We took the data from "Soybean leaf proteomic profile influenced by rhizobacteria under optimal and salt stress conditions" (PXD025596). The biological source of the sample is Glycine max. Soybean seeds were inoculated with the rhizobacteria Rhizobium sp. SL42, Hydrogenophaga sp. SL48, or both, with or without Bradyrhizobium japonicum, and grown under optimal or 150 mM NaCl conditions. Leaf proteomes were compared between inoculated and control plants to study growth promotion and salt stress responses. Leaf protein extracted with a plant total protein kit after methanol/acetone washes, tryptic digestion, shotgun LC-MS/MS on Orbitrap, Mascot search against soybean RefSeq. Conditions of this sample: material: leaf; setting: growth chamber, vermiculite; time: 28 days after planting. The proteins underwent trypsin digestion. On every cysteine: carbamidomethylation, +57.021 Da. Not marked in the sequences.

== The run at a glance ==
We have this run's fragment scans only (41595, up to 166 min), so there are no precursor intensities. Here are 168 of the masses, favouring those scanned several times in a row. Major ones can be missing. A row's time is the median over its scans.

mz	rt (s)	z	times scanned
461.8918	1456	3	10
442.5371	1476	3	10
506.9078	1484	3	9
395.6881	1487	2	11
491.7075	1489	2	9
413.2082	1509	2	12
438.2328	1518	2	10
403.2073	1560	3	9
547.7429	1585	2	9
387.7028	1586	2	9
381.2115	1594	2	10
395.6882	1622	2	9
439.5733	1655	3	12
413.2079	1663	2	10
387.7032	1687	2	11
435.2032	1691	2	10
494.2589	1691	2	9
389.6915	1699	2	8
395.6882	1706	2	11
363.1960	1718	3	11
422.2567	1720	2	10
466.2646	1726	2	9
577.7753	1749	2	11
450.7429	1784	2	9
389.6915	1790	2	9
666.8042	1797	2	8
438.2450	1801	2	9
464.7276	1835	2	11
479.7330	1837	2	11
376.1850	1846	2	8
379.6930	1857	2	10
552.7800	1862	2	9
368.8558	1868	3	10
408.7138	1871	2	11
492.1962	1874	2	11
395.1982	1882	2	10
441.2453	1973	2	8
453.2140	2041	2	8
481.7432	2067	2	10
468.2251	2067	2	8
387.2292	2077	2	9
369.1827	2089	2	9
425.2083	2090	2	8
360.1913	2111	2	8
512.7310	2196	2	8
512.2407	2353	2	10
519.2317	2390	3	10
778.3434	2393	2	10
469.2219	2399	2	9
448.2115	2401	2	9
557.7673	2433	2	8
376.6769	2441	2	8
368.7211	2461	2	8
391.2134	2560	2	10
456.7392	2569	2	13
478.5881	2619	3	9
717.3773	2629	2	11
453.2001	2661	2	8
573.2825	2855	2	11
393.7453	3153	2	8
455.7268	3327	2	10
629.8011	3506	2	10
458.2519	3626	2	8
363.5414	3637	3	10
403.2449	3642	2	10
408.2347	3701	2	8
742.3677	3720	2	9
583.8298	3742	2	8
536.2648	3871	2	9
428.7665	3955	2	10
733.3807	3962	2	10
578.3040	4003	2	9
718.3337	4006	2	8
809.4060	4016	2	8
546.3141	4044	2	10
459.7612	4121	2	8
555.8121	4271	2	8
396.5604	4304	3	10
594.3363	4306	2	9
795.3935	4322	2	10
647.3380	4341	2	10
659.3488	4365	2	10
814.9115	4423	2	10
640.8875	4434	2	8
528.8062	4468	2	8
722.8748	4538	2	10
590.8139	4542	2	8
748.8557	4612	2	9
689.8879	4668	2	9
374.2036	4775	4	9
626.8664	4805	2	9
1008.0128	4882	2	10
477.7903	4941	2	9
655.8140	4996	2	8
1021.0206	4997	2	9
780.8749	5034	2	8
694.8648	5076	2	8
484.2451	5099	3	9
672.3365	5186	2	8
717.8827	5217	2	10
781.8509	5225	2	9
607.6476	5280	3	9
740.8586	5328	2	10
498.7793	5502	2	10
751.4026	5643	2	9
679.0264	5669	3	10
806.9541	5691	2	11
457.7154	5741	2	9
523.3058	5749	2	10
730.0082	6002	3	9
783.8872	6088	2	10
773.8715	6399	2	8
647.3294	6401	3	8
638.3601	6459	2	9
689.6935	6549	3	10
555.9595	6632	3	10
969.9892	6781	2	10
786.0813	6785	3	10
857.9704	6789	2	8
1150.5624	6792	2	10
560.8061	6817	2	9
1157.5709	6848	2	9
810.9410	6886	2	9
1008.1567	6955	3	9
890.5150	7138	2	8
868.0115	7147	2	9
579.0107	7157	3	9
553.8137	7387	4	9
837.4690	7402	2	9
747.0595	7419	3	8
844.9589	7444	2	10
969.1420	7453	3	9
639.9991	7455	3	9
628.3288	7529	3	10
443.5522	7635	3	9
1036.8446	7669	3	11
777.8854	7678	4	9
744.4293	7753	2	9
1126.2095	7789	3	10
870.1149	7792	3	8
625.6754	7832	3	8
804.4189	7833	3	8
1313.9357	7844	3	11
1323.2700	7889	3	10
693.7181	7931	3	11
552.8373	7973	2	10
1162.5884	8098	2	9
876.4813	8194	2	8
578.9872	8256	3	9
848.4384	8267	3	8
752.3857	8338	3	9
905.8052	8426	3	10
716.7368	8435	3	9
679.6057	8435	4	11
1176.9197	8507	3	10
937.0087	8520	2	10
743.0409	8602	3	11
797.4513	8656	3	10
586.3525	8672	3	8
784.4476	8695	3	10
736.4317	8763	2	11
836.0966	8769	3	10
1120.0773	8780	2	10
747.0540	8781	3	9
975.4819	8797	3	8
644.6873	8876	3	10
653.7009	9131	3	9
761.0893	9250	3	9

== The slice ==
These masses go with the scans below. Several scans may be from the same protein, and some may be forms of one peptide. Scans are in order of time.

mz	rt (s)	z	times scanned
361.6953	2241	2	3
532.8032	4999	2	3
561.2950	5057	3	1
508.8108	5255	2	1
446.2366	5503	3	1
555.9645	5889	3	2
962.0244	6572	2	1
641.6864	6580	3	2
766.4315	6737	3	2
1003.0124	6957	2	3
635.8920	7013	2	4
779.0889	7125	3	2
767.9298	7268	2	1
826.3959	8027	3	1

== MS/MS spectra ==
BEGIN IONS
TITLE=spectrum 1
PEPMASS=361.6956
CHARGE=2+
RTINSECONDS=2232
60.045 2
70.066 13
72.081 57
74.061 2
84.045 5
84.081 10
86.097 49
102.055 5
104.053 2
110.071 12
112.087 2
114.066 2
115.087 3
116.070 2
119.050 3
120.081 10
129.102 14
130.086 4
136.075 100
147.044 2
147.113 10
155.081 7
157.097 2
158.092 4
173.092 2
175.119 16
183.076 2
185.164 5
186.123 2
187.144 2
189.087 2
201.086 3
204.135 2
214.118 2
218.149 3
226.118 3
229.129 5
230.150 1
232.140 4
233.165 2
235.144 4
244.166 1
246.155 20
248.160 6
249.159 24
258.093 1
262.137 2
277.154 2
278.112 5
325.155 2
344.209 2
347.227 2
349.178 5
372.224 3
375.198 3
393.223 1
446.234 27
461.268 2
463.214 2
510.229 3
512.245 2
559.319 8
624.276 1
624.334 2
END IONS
Possible identities:
  YLNGGAK 0.45
  anything else 0.55
Source protein: Uncharacterized protein (GLYMA_02G117900, A0A0R0L3L0), if the peptide is right
Assignments: {"y1": 147.113, "y2": 218.149, "y5": 446.234, "y6": 559.319, "b2": 277.154, "y1-H2O": 129.102, "y1-NH3": 130.086, "a2": 249.159, "imm(K-NH3)": 84.081, "imm(L/I)": 86.097, "imm(Y)": 136.075}

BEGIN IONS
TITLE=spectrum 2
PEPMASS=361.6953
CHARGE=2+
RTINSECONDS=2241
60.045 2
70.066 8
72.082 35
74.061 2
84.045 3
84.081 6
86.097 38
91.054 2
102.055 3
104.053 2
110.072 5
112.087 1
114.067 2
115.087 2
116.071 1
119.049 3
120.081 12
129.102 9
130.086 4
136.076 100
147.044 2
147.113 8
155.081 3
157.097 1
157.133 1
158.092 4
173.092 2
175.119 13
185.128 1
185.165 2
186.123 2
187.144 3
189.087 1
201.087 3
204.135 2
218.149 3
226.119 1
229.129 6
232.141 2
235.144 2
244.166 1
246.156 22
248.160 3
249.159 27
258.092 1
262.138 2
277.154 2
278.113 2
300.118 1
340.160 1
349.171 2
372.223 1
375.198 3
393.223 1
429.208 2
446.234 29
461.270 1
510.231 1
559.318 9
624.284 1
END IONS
Possible identities:
  YLNGGAK 0.25
  anything else 0.75
Source protein: Uncharacterized protein (GLYMA_02G117900, A0A0R0L3L0), if the peptide is right
Assignments: {"y1": 147.113, "y2": 218.149, "y5": 446.234, "y6": 559.318, "b2": 277.154, "y1-H2O": 129.102, "y1-NH3": 130.086, "y5-NH3": 429.208, "a2": 249.159, "imm(K-NH3)": 84.081, "imm(L/I)": 86.097, "imm(Y)": 136.076}

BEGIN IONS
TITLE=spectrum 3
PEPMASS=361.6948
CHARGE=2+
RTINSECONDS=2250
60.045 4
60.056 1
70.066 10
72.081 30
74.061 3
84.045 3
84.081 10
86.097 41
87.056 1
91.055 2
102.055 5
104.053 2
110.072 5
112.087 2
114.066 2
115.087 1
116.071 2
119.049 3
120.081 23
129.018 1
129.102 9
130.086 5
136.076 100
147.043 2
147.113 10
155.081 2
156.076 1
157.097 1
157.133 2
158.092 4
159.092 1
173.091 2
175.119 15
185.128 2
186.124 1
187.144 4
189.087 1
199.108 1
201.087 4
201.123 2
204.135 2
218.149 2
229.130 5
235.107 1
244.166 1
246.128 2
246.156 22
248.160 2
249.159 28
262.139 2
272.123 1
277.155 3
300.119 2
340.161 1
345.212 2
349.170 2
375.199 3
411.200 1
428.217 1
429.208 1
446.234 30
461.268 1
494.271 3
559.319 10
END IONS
Possible identities:
  YLNGGAK 0.55
  anything else 0.45
Source protein: Uncharacterized protein (GLYMA_02G117900, A0A0R0L3L0), if the peptide is right
Assignments: {"y1": 147.113, "y2": 218.149, "y5": 446.234, "y6": 559.319, "b2": 277.155, "y1-H2O": 129.102, "y1-NH3": 130.086, "y2-NH3": 201.123, "y5-NH3": 429.208, "a2": 249.159, "imm(K-NH3)": 84.081, "imm(L/I)": 86.097, "imm(N)": 87.056, "imm(Y)": 136.076}

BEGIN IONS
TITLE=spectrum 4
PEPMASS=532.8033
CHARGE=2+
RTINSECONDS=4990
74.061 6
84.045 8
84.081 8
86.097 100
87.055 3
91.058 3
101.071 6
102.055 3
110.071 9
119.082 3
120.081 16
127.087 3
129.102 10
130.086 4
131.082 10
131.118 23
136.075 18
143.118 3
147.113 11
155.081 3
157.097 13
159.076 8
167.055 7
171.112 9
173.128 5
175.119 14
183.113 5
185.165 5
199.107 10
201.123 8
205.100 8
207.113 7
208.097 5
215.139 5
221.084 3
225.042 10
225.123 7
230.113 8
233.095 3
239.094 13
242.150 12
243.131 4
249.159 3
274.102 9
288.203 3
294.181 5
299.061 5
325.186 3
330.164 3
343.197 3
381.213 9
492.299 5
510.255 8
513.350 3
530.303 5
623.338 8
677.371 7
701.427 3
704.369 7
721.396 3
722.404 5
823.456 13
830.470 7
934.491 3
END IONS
Possible identities:
  LQTVIESFK 0.99
Source protein: PsbP C-terminal domain-containing protein (LOC100305918, K7MVB4)
Assignments: {"y1": 147.113, "y2": 294.181, "y3": 381.213, "y4": 510.255, "y5": 623.338, "y6": 722.404, "y7": 823.456, "b2": 242.150, "b3": 343.197, "y1-H2O": 129.102, "y1-NH3": 130.086, "y8-NH3": 934.491, "b2-NH3": 225.123, "b3-H2O": 325.186, "int IES": 330.164, "imm(T)": 74.061, "imm(E-H2O)": 84.045, "imm(K-NH3)": 84.081, "imm(L/I)": 86.097, "imm(Q)": 101.071, "imm(E)": 102.055, "imm(F)": 120.081}

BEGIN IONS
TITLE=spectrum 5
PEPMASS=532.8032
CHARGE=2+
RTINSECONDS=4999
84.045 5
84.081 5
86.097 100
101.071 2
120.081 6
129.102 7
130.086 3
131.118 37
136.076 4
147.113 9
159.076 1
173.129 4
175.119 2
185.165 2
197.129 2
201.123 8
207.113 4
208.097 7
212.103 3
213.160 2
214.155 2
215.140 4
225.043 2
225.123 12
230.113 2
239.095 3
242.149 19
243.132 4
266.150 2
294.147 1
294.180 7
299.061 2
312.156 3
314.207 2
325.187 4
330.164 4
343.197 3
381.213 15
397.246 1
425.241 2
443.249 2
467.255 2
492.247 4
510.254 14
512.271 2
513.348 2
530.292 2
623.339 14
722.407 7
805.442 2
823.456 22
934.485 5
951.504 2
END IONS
Same precursor as scan 4 and at about the same time. The peaks in common include scan 4's b3, y1, y2, y3, y4, y5, y6 and y7.
Possible identities:
  LQTVIESFK 0.99
Source protein: PsbP C-terminal domain-containing protein (LOC100305918, K7MVB4)
Assignments: {"y1": 147.113, "y2": 294.180, "y3": 381.213, "y4": 510.254, "y5": 623.339, "y6": 722.407, "y7": 823.456, "y8": 951.504, "b2": 242.149, "b3": 343.197, "y1-H2O": 129.102, "y1-NH3": 130.086, "y4-H2O": 492.247, "y7-H2O": 805.442, "y8-NH3": 934.485, "y8-H2O(2+)": 467.255, "b2-NH3": 225.123, "b3-H2O": 325.187, "b4-NH3": 425.241, "a2": 214.155, "int TV-CO": 173.129, "int VI-CO": 185.165, "int TV": 201.123, "int QT-H2O": 212.103, "int VI": 213.160, "int IE-CO": 215.140, "int QT": 230.113, "int IE": 243.132, "int IES-H2O": 312.156, "int TVI": 314.207, "int IES": 330.164, "int TVIE": 443.249, "imm(E-H2O)": 84.045, "imm(K-NH3)": 84.081, "imm(L/I)": 86.097, "imm(Q)": 101.071, "imm(F)": 120.081}

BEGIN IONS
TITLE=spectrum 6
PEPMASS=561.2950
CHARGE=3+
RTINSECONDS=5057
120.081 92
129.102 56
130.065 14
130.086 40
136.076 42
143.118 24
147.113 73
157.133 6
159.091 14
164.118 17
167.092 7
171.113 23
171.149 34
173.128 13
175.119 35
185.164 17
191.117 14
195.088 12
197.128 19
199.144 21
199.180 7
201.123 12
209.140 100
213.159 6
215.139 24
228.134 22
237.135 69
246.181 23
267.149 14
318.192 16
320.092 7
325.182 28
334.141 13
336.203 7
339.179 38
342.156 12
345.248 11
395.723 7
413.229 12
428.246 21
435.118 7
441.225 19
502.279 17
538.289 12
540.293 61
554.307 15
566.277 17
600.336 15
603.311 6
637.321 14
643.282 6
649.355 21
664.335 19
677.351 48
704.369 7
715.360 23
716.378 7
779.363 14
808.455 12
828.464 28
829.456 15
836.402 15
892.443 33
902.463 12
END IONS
Possible identities:
  HVVFGHIIDGM(ox)DVVK 0.99
Source protein: Peptidyl-prolyl cis-trans isomerase (CYP14, C6TJK9)
Assignments: {"y1": 147.113, "y2": 246.181, "y3": 345.248, "y3(2+)": 173.128, "y6": 664.335, "y7": 779.363, "y8": 892.443, "b2": 237.135, "b3": 336.203, "b5": 540.293, "b6": 677.351, "b6(2+)": 339.179, "b7(2+)": 395.723, "b10(2+)": 538.289, "y1-H2O": 129.102, "y1-NH3": 130.086, "y6-CH4SO": 600.336, "y7-CH4SO": 715.360, "b3-H2O": 318.192, "a2": 209.140, "a6": 649.355, "int GH-CO": 167.092, "int VV-CO": 171.149, "int GH": 195.088, "int VV": 199.144, "int DGM(ox)": 320.092, "int FGH": 342.156, "int DGM(ox)D": 435.118, "int VFGH": 441.225, "imm(F)": 120.081}

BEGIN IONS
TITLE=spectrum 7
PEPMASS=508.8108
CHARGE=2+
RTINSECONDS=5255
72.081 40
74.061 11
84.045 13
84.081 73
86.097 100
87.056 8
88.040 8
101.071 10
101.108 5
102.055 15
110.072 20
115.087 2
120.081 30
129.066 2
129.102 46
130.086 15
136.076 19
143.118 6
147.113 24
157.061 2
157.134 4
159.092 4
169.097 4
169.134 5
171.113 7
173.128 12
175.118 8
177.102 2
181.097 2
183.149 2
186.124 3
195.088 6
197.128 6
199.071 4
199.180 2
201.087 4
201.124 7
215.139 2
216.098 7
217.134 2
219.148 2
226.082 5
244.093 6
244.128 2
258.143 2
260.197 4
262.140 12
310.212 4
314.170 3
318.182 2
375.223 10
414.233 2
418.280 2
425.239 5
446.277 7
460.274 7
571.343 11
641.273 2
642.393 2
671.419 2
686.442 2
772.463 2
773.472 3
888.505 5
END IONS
Possible identities:
  KGFLPVLDK 0.99
Source protein: PsbP C-terminal domain-containing protein (LOC100305918, K7MVB4)
Assignments: {"y1": 147.113, "y2": 262.140, "y3": 375.223, "y5": 571.343, "y8": 888.505, "b2": 186.124, "b4": 446.277, "b6": 642.393, "y1-H2O": 129.102, "y1-NH3": 130.086, "y2-H2O": 244.128, "b2-NH3": 169.097, "a1": 101.108, "a4": 418.280, "int PV-CO": 169.134, "int PV": 197.128, "int LPV": 310.212, "int GFL": 318.182, "int PVLD": 425.239, "imm(V)": 72.081, "imm(K-NH3)": 84.081, "imm(L/I)": 86.097, "imm(D)": 88.040, "imm(F)": 120.081}

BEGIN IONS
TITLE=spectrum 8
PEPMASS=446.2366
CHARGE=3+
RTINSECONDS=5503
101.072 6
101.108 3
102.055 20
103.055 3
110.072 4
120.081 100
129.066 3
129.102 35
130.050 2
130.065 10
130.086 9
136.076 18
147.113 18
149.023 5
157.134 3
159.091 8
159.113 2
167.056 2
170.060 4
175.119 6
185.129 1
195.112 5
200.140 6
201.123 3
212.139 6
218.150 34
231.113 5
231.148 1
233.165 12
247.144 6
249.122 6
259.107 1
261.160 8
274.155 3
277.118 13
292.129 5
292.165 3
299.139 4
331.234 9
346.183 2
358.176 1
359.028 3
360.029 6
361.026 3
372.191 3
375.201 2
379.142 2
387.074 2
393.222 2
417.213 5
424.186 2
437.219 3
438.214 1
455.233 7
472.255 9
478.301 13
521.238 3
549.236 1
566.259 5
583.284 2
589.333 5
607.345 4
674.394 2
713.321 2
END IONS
Possible identities:
  KYYQFEFIAK 0.99
Source protein: PsbP C-terminal domain-containing protein (LOC100305918, K7MVB4)
Assignments: {"y1": 147.113, "y2": 218.150, "y3": 331.234, "y4": 478.301, "y5": 607.345, "b2": 292.165, "b3": 455.233, "b4": 583.284, "y1-H2O": 129.102, "y1-NH3": 130.086, "y2-H2O": 200.140, "y2-NH3": 201.123, "y5-H2O": 589.333, "b2-H2O": 274.155, "b3-H2O": 437.219, "b4-NH3": 566.259, "a1": 101.108, "int IA-CO": 157.134, "int IA": 185.129, "int FI-CO": 233.165, "int FE-CO": 249.122, "int FE-H2O": 259.107, "int FI": 261.160, "int FE": 277.118, "int YQ": 292.129, "int FEF": 424.186, "imm(Q)": 101.072, "imm(E)": 102.055, "imm(F)": 120.081, "imm(Y)": 136.076}

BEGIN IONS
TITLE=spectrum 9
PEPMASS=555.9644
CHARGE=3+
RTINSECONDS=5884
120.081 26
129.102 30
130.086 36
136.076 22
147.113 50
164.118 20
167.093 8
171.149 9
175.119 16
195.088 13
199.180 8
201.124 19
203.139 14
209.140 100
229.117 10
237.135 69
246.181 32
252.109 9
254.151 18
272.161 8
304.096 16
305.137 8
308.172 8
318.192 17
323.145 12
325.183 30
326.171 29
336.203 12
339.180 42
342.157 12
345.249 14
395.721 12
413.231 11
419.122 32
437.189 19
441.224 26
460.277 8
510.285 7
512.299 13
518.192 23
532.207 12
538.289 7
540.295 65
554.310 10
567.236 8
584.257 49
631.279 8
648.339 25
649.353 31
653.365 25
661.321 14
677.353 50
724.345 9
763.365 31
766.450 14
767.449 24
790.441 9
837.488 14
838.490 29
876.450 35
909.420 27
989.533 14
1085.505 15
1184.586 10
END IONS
Compared with scan 6, the neutral mass is about 15.99 Da lighter. Shared peaks include that scan's b5, b6, b6(2+), b7(2+), b10(2+), y1, y2 and y3. Moved by the same mass: that scan's y6 to 648.339, y7 to 763.365, y8 to 876.450.
Possible identities:
  HVVFGHIIDGMDVVK 0.99
Source protein: Peptidyl-prolyl cis-trans isomerase (CYP14, C6TJK9)
Assignments: {"y1": 147.113, "y2": 246.181, "y3": 345.249, "y4": 460.277, "y6": 648.339, "y7": 763.365, "y8": 876.450, "y9": 989.533, "b2": 237.135, "b3": 336.203, "b5": 540.295, "b6": 677.353, "b6(2+)": 339.180, "b7": 790.441, "b7(2+)": 395.721, "b10(2+)": 538.289, "b12(2+)": 661.321, "y1-H2O": 129.102, "y1-NH3": 130.086, "b3-H2O": 318.192, "a2": 209.140, "a5": 512.299, "a6": 649.353, "int GH-CO": 167.093, "int GH": 195.088, "int ID-CO": 201.124, "int ID": 229.117, "int DGM": 304.096, "int GHI": 308.172, "int FGH": 342.157, "int DGMD": 419.122, "int VFGH": 441.224, "imm(F)": 120.081}
Probable second peptide in the scan: GTIALTTYLR, charge 2, m/z 554.82; its peaks: y1 175.119, b3 272.161, y5 653.365, y6 766.450, y7 837.488

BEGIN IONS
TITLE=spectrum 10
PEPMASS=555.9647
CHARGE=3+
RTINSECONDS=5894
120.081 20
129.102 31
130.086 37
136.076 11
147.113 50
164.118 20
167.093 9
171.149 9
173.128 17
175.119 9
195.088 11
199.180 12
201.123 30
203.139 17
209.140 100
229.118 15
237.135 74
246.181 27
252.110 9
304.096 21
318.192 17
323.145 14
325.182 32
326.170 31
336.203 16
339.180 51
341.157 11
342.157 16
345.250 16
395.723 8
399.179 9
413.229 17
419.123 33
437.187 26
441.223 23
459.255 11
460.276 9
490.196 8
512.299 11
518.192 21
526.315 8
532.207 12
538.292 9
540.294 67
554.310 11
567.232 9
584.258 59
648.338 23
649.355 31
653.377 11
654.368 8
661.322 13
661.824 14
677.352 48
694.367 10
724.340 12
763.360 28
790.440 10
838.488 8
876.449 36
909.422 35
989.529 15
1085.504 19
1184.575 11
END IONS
The same precursor as scan 9 and at about the same time. Recurring here: that scan's y1, y2, y3, y4, y6, y7, y8 and y9.
Possible identities:
  HVVFGHIIDGMDVVK 0.99
Source protein: Peptidyl-prolyl cis-trans isomerase (CYP14, C6TJK9)
Assignments: {"y1": 147.113, "y2": 246.181, "y3": 345.250, "y3(2+)": 173.128, "y4": 460.276, "y6": 648.338, "y7": 763.360, "y8": 876.449, "y9": 989.529, "b2": 237.135, "b3": 336.203, "b5": 540.294, "b6": 677.352, "b6(2+)": 339.180, "b7": 790.440, "b7(2+)": 395.723, "b10(2+)": 538.292, "b12(2+)": 661.322, "y1-H2O": 129.102, "y1-NH3": 130.086, "b3-H2O": 318.192, "a2": 209.140, "a5": 512.299, "a6": 649.355, "int GH-CO": 167.093, "int GH": 195.088, "int ID-CO": 201.123, "int ID": 229.118, "int DGM": 304.096, "int FGH": 342.157, "int DGMD": 419.123, "int VFGH": 441.223, "imm(F)": 120.081, "b12(2+) 13C": 661.824}

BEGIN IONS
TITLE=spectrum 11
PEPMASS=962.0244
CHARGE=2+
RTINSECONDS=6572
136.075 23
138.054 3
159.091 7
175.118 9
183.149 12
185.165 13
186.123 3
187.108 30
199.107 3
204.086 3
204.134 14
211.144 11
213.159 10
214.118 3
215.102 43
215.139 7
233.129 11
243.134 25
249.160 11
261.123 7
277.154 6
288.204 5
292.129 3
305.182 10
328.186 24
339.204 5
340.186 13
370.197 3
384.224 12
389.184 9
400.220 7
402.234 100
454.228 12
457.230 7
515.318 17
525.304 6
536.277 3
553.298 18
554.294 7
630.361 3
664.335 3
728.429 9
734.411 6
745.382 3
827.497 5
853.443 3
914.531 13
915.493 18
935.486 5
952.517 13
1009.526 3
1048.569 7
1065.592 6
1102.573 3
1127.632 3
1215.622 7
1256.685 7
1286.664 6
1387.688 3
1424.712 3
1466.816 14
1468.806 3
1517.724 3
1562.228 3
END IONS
Possible identities:
  DVIEPLENVSVNVIPTGK 0.99
Source protein: PsbP C-terminal domain-containing protein (LOC100305918, K7MVB4)
Assignments: {"y2": 204.134, "y3": 305.182, "y4": 402.234, "y5": 515.318, "y7": 728.429, "y8": 827.497, "y9": 914.531, "y11": 1127.632, "y12": 1256.685, "y14": 1466.816, "b2": 215.102, "b3": 328.186, "b4": 457.230, "b9": 1009.526, "y2-H2O": 186.123, "y4-H2O": 384.224, "b5-H2O": 536.277, "a2": 187.108, "int PL-CO": 183.149, "int VI-CO": 185.165, "int PT": 199.107, "int PL": 211.144, "int VI": 213.159, "int NV": 214.118, "int IE-CO": 215.139, "int IE": 243.134, "int IEP": 340.186, "int NVSV": 400.220, "int PLEN": 454.228, "int PLENV": 553.298}

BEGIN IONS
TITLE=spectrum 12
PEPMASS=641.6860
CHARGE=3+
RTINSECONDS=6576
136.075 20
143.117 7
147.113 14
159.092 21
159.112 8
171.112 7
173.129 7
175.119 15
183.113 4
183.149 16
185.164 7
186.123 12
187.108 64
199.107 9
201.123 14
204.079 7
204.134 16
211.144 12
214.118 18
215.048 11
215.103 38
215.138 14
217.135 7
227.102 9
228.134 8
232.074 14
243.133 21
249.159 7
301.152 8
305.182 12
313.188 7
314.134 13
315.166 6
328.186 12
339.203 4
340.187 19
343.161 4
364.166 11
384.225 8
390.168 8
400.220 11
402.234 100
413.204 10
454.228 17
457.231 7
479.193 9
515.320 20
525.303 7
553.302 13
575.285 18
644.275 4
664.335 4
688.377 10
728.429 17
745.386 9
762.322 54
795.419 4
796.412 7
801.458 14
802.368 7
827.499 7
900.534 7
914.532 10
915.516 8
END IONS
The same neutral mass as scan 11, at another charge and at about the same time. Shared peaks include that scan's b4, y2, y3, y4, y5, y7, y8 and y9.
Possible identities:
  DVIEPLENVSVNVIPTGK 0.99
Source protein: PsbP C-terminal domain-containing protein (LOC100305918, K7MVB4)
Assignments: {"y1": 147.113, "y2": 204.134, "y3": 305.182, "y4": 402.234, "y5": 515.320, "y7": 728.429, "y8": 827.499, "y9": 914.532, "b2": 215.103, "b3": 328.186, "b4": 457.231, "b7": 796.412, "y2-H2O": 186.123, "y4-H2O": 384.225, "y5-H2O(2+)": 249.159, "a2": 187.108, "int NVS": 301.152, "int VNV": 313.188, "int IEP": 340.187, "int ENV": 343.161, "int NVSV": 400.220, "int PLEN": 454.228, "int PLENV": 553.302}

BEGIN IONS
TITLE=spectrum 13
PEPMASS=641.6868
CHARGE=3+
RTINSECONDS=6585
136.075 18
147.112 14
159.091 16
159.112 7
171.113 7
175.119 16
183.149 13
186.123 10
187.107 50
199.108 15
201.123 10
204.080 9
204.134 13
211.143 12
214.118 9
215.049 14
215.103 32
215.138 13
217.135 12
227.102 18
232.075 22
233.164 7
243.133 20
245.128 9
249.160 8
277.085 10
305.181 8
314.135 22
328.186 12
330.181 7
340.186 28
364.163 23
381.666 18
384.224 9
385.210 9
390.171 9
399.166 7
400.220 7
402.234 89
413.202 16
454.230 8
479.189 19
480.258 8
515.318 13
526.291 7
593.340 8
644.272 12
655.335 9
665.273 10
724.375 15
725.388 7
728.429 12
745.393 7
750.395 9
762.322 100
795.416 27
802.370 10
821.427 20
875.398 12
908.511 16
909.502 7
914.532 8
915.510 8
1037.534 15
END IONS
The same precursor as scan 12 and at about the same time. Recurring here: scan 12's b3, y1, y2, y3, y4, y5, y7 and y9.
Possible identities:
  DVIEPLENVSVNVIPTGK 0.99
Source protein: PsbP C-terminal domain-containing protein (LOC100305918, K7MVB4)
Assignments: {"y1": 147.112, "y2": 204.134, "y3": 305.181, "y4": 402.234, "y5": 515.318, "y7": 728.429, "y9": 914.532, "b2": 215.103, "b3": 328.186, "y2-H2O": 186.123, "y4-H2O": 384.224, "y4-NH3": 385.210, "y5-H2O(2+)": 249.160, "a2": 187.107, "int IEP": 340.186, "int NVSV": 400.220, "int PLEN": 454.230}
Probable second peptide in the scan: FPELAMIYAAR, charge 2, m/z 641.34; its peaks: y1 175.119, b2 245.128, y4 480.258, y5 593.340, y6 724.375, y7 795.416

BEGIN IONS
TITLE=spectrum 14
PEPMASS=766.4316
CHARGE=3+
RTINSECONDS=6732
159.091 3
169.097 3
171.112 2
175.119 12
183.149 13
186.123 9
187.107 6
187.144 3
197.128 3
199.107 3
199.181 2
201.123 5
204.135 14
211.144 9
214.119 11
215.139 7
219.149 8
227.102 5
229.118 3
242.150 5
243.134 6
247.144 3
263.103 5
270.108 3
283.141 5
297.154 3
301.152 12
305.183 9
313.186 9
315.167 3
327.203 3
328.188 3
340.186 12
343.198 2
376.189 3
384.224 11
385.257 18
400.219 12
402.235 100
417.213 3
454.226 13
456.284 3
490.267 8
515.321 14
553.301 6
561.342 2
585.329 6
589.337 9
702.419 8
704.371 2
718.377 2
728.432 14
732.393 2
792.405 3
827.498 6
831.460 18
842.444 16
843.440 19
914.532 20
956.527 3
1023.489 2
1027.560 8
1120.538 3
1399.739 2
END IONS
Relative to scan 13, the neutral mass is about 374.23 Da heavier. Recurring here: scan 13's y2, y3, y4, y5, y7 and y9. Moved by the same mass: that scan's b2 to 589.337 (b5 here), b3 to 702.419 (b6 here).
Possible identities:
  VFKDVIEPLENVSVNVIPTGK 0.99
Source protein: PsbP C-terminal domain-containing protein (LOC100305918, K7MVB4)
Assignments: {"y2": 204.135, "y3": 305.183, "y4": 402.235, "y5": 515.321, "y7": 728.432, "y8": 827.498, "y9": 914.532, "b2": 247.144, "b4": 490.267, "b5": 589.337, "b6": 702.419, "b7": 831.460, "b15(2+)": 842.444, "y2-H2O": 186.123, "y2-NH3": 187.107, "y4-H2O": 384.224, "b6-NH3(2+)": 343.198, "a2": 219.149, "a5": 561.342, "int PT-CO": 171.112, "int PL-CO": 183.149, "int PT": 199.107, "int PL": 211.144, "int NV": 214.119, "int IE-CO": 215.139, "int EP": 227.102, "int IE": 243.134, "int NVS-H2O": 283.141, "int NVS": 301.152, "int VNV": 313.186, "int NVI": 327.203, "int DVI": 328.188, "int IEP": 340.186, "int NVSV": 400.219, "int KDVI": 456.284, "int PLENV": 553.301}

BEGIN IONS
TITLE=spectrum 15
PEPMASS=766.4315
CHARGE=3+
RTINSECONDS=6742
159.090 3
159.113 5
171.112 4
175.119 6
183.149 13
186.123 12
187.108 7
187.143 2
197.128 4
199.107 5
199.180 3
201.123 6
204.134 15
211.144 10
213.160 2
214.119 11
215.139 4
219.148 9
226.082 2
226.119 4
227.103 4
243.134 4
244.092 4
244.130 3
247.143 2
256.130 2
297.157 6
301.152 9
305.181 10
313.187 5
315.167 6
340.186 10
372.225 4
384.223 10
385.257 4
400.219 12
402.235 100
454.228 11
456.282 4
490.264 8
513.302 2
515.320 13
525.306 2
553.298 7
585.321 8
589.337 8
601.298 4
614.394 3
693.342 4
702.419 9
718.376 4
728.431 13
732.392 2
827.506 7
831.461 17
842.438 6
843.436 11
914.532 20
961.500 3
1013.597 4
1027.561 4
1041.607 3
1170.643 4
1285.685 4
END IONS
Same precursor as scan 14 and at about the same time. The peaks in common include that scan's b7, y2, y3, y4, y5, y7, y8 and y9.
Possible identities:
  VFKDVIEPLENVSVNVIPTGK 0.99
Source protein: PsbP C-terminal domain-containing protein (LOC100305918, K7MVB4)
Assignments: {"y2": 204.134, "y3": 305.181, "y4": 402.235, "y5": 515.320, "y6": 614.394, "y7": 728.431, "y8": 827.506, "y9": 914.532, "y10": 1013.597, "b2": 247.143, "b4": 490.264, "b5": 589.337, "b6": 702.419, "b7": 831.461, "b9": 1041.607, "b10": 1170.643, "y2-H2O": 186.123, "y2-NH3": 187.108, "y4-H2O": 384.223, "a2": 219.148, "int PT-CO": 171.112, "int PL-CO": 183.149, "int PT": 199.107, "int PL": 211.144, "int VI": 213.160, "int NV": 214.119, "int IE-CO": 215.139, "int EN-H2O": 226.082, "int EP": 227.103, "int IE": 243.134, "int EN": 244.092, "int KD": 244.130, "int PTG": 256.130, "int NVS": 301.152, "int VNV": 313.187, "int IEP": 340.186, "int NVSV": 400.219, "int PLEN": 454.228, "int KDVI": 456.282, "int PLENV": 553.298}

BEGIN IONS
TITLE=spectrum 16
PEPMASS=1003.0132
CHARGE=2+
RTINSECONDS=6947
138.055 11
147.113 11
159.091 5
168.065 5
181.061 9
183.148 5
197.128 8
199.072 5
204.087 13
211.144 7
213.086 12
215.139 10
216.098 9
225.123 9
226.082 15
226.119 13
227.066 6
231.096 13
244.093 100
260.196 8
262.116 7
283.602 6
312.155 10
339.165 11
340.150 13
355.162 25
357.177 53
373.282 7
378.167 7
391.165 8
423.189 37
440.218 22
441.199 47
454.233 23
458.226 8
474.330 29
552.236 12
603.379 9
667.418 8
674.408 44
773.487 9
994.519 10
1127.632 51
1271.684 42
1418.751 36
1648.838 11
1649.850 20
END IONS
Possible identities:
  QDITEFGSPQEVAETLIK 0.99
Source protein: PsbP C-terminal domain-containing protein (LOC100305918, K7MVB4)
Assignments: {"y1": 147.113, "y2": 260.196, "y3": 373.282, "y4": 474.330, "y5": 603.379, "y6": 674.408, "y7": 773.487, "y10": 1127.632, "y12": 1271.684, "y13": 1418.751, "y15": 1648.838, "b2": 244.093, "b3": 357.177, "b4": 458.226, "b2-H2O": 226.082, "b2-NH3": 227.066, "b3-H2O": 339.165, "b3-NH3": 340.150, "b4-H2O": 440.218, "b4-NH3": 441.199, "a2": 216.098, "int IT-H2O": 197.128, "int TE-H2O": 213.086, "int IT": 215.139, "int PQ": 226.119, "int TE": 231.096, "int PQE": 355.162, "int TEF": 378.167, "int PQEV": 454.233, "y15 13C": 1649.850}

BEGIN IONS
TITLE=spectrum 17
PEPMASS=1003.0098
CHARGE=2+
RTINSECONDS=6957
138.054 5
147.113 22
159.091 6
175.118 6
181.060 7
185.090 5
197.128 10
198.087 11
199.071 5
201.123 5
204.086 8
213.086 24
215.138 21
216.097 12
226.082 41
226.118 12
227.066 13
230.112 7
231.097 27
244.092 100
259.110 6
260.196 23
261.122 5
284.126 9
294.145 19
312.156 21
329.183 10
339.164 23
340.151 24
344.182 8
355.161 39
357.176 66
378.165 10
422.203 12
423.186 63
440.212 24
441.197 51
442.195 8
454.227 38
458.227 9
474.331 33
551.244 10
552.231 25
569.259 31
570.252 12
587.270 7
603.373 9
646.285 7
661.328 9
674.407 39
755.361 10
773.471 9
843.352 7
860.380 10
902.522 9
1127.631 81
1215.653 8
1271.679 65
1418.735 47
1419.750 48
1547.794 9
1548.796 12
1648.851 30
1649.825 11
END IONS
The same precursor as scan 16 and at about the same time. Shared peaks include scan 16's y4, y5, y6, y7, y10, y12, y13 and y15.
Possible identities:
  QDITEFGSPQEVAETLIK 0.99
Source protein: PsbP C-terminal domain-containing protein (LOC100305918, K7MVB4)
Assignments: {"y1": 147.113, "y2": 260.196, "y4": 474.331, "y5": 603.373, "y6": 674.407, "y7": 773.471, "y8": 902.522, "y10": 1127.631, "y12": 1271.679, "y13": 1418.735, "y14": 1547.794, "y15": 1648.851, "b2": 244.092, "b3": 357.176, "b4": 458.227, "b5": 587.270, "b2-H2O": 226.082, "b2-NH3": 227.066, "b3-H2O": 339.164, "b3-NH3": 340.151, "b4-H2O": 440.212, "b4-NH3": 441.197, "b5-H2O": 569.259, "b8-H2O": 860.380, "a2": 216.097, "a3": 329.183, "int SP": 185.090, "int IT-H2O": 197.128, "int TE-H2O": 213.086, "int IT": 215.138, "int PQ": 226.118, "int TE": 231.097, "int ITE": 344.182, "int PQE": 355.161, "int TEF": 378.165, "int SPQE": 442.195, "int PQEV": 454.227, "y13 13C": 1419.750, "y14 13C": 1548.796}

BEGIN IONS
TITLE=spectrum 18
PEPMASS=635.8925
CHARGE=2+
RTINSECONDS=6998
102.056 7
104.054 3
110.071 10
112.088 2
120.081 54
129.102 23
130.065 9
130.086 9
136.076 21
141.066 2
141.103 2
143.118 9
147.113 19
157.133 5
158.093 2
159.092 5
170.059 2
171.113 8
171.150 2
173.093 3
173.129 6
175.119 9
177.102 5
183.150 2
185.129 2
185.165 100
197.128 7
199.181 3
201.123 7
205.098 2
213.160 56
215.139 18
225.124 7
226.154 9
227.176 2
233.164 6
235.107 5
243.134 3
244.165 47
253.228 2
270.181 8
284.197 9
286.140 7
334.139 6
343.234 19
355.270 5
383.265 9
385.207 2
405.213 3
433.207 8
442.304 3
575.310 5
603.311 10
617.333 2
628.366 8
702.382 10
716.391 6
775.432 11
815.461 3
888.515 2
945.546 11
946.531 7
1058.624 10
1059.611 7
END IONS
Possible identities:
  IVLGLFGEVVPK 0.99
Source protein: Peptidyl-prolyl cis-trans isomerase (CYP14, C6TJK9)
Assignments: {"y1": 147.113, "y2": 244.165, "y3": 343.234, "y4": 442.304, "y6": 628.366, "y7": 775.432, "y8": 888.515, "y9": 945.546, "y10": 1058.624, "b2": 213.160, "b4": 383.265, "y1-H2O": 129.102, "y1-NH3": 130.086, "y2-H2O": 226.154, "a2": 185.165, "a4": 355.270, "int LG-CO": 143.118, "int LG": 171.113, "int FG-CO": 177.102, "int VP": 197.128, "int FG": 205.098, "int VLG": 270.181, "int LGL": 284.197, "int GEV": 286.140, "int FGE": 334.139, "int GEVV": 385.207, "int FGEV": 433.207, "imm(E)": 102.056, "imm(F)": 120.081}

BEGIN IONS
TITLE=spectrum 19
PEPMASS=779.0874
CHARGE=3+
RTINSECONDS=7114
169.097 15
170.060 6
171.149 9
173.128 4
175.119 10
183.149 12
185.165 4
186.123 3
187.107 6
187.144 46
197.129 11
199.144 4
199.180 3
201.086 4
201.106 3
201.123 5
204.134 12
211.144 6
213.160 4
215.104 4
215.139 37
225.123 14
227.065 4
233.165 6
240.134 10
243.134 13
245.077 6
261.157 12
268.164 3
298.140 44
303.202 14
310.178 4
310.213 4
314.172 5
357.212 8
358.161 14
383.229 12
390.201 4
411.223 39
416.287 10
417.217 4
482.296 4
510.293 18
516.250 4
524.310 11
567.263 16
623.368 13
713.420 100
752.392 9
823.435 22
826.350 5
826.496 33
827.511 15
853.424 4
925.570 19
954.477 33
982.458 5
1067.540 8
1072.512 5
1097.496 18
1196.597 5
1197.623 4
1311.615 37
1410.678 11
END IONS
Possible identities:
  TLTAVHEAMLEDVVLPAEIVGK 0.99
Source protein: a variant or close relative of 40S ribosomal protein S7 (LOC100499757, I1L4B6)
Assignments: {"y2": 204.134, "y3": 303.202, "y4": 416.287, "y7": 713.420, "y7(2+)": 357.212, "y8": 826.496, "y9": 925.570, "b2": 215.139, "b7": 752.392, "b8": 823.435, "b9": 954.477, "b10": 1067.540, "b11": 1196.597, "b12": 1311.615, "b13": 1410.678, "y2-H2O": 186.123, "y2-NH3": 187.107, "b2-H2O": 197.129, "a2": 187.144, "int PA": 169.097, "int VV-CO": 171.149, "int LP-CO": 183.149, "int VL-CO": 185.165, "int VV": 199.144, "int EA": 201.086, "int LP": 211.144, "int VL": 213.160, "int DV": 215.104, "int LE-H2O": 225.123, "int ED-H2O": 227.065, "int LE": 243.134, "int ED": 245.077, "int PAE": 298.140, "int VLP": 310.213, "int DVV": 314.172, "int LED": 358.161, "int LPAE": 411.223, "int PAEIV": 510.293}

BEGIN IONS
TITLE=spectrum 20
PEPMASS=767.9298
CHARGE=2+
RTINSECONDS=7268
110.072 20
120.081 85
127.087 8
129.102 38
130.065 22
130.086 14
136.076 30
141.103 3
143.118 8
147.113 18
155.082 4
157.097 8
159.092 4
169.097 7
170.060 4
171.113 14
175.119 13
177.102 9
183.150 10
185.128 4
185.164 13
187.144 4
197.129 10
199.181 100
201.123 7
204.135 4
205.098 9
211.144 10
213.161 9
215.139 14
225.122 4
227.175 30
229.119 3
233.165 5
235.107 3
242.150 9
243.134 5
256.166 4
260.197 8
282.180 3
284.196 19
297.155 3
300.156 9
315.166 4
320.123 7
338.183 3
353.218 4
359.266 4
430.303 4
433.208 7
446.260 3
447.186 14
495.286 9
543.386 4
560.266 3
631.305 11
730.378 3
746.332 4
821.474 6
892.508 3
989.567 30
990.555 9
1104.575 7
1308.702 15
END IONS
Possible identities:
  IIGFDPAYDLAVLK 0.99
Source protein: Protease Do-like 5, chloroplastic (LOC100787248, K7M141)
Assignments: {"y1": 147.113, "y2": 260.197, "y3": 359.266, "y4": 430.303, "y5": 543.386, "y7": 821.474, "y8": 892.508, "y9": 989.567, "y9(2+)": 495.286, "y12": 1308.702, "b2": 227.175, "b3": 284.196, "y1-H2O": 129.102, "y1-NH3": 130.086, "a2": 199.181, "int PA-CO": 141.103, "int IG-CO": 143.118, "int PA": 169.097, "int IG": 171.113, "int GF-CO": 177.102, "int LA": 185.128, "int VL-CO": 185.164, "int DL-CO": 201.123, "int GF": 205.098, "int VL": 213.161, "int DL": 229.119, "int AY": 235.107, "int DLA": 300.156, "int GFD": 320.123, "int IGFD": 433.208, "int DPAY": 447.186, "int PAYDLA": 631.305, "imm(F)": 120.081, "imm(Y)": 136.076}

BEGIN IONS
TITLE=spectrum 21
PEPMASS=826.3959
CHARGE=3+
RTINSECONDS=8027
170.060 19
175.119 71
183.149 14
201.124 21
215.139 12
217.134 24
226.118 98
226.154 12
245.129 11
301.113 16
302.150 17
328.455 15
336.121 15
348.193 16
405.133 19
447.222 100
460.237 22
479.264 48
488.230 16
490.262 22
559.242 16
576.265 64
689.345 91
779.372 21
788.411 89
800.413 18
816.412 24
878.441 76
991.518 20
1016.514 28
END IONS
Possible identities:
  DGYSFLYPFGWQEVVIEGQDK 0.90
Source protein: PsbP C-terminal domain-containing protein (LOC100305918, K7MVB4)
Assignments: {"y4": 447.222, "y5": 576.265, "y6": 689.345, "y7": 788.411, "y14(2+)": 816.412, "b3": 336.121, "y5-NH3": 559.242, "int PF-CO": 217.134, "int PF": 245.129, "int GQD": 301.113, "int PFG": 302.150, "int SFL": 348.193, "int PFGW": 488.230}

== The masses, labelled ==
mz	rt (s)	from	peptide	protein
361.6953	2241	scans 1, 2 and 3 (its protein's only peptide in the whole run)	YLNGGAK (uncertain)	Uncharacterized protein (A0A0R0L3L0), if the peptide is right (rests on one peptide)
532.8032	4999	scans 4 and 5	LQTVIESFK	PsbP C-terminal domain-containing protein (K7MVB4)
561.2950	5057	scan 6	HVVFGHIIDGM(ox)DVVK	CYP14
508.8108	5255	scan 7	KGFLPVLDK	PsbP C-terminal domain-containing protein (K7MVB4)
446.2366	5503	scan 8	KYYQFEFIAK	PsbP C-terminal domain-containing protein (K7MVB4)
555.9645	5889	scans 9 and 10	HVVFGHIIDGMDVVK	CYP14
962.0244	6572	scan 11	DVIEPLENVSVNVIPTGK	PsbP C-terminal domain-containing protein (K7MVB4)
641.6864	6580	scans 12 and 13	DVIEPLENVSVNVIPTGK	PsbP C-terminal domain-containing protein (K7MVB4)
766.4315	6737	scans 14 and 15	VFKDVIEPLENVSVNVIPTGK	PsbP C-terminal domain-containing protein (K7MVB4)
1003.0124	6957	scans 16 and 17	QDITEFGSPQEVAETLIK	PsbP C-terminal domain-containing protein (K7MVB4)
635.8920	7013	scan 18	IVLGLFGEVVPK	CYP14
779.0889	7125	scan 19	TLTAVHEAMLEDVVLPAEIVGK	a variant or close relative of 40S ribosomal protein S7 (I1L4B6)
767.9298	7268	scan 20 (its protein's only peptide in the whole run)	IIGFDPAYDLAVLK	Protease Do-like 5, chloroplastic (K7M141) (rests on one peptide)
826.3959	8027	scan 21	DGYSFLYPFGWQEVVIEGQDK	PsbP C-terminal domain-containing protein (K7MVB4)

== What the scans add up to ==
- Scans 4, 5, 7, 8, 11, 12, 13, 14, 15, 16, 17 and 21: 7 peptides of PsbP C-terminal domain-containing protein (LOC100305918, K7MVB4). These scans cover residues 84-92, 94-153, 177-186 and 224-232 of its 236 residues.
- Scans 6, 9, 10 and 18: 2 peptides of Peptidyl-prolyl cis-trans isomerase (CYP14, C6TJK9). These scans cover residues 111-122 and 217-231 of its 260 residues.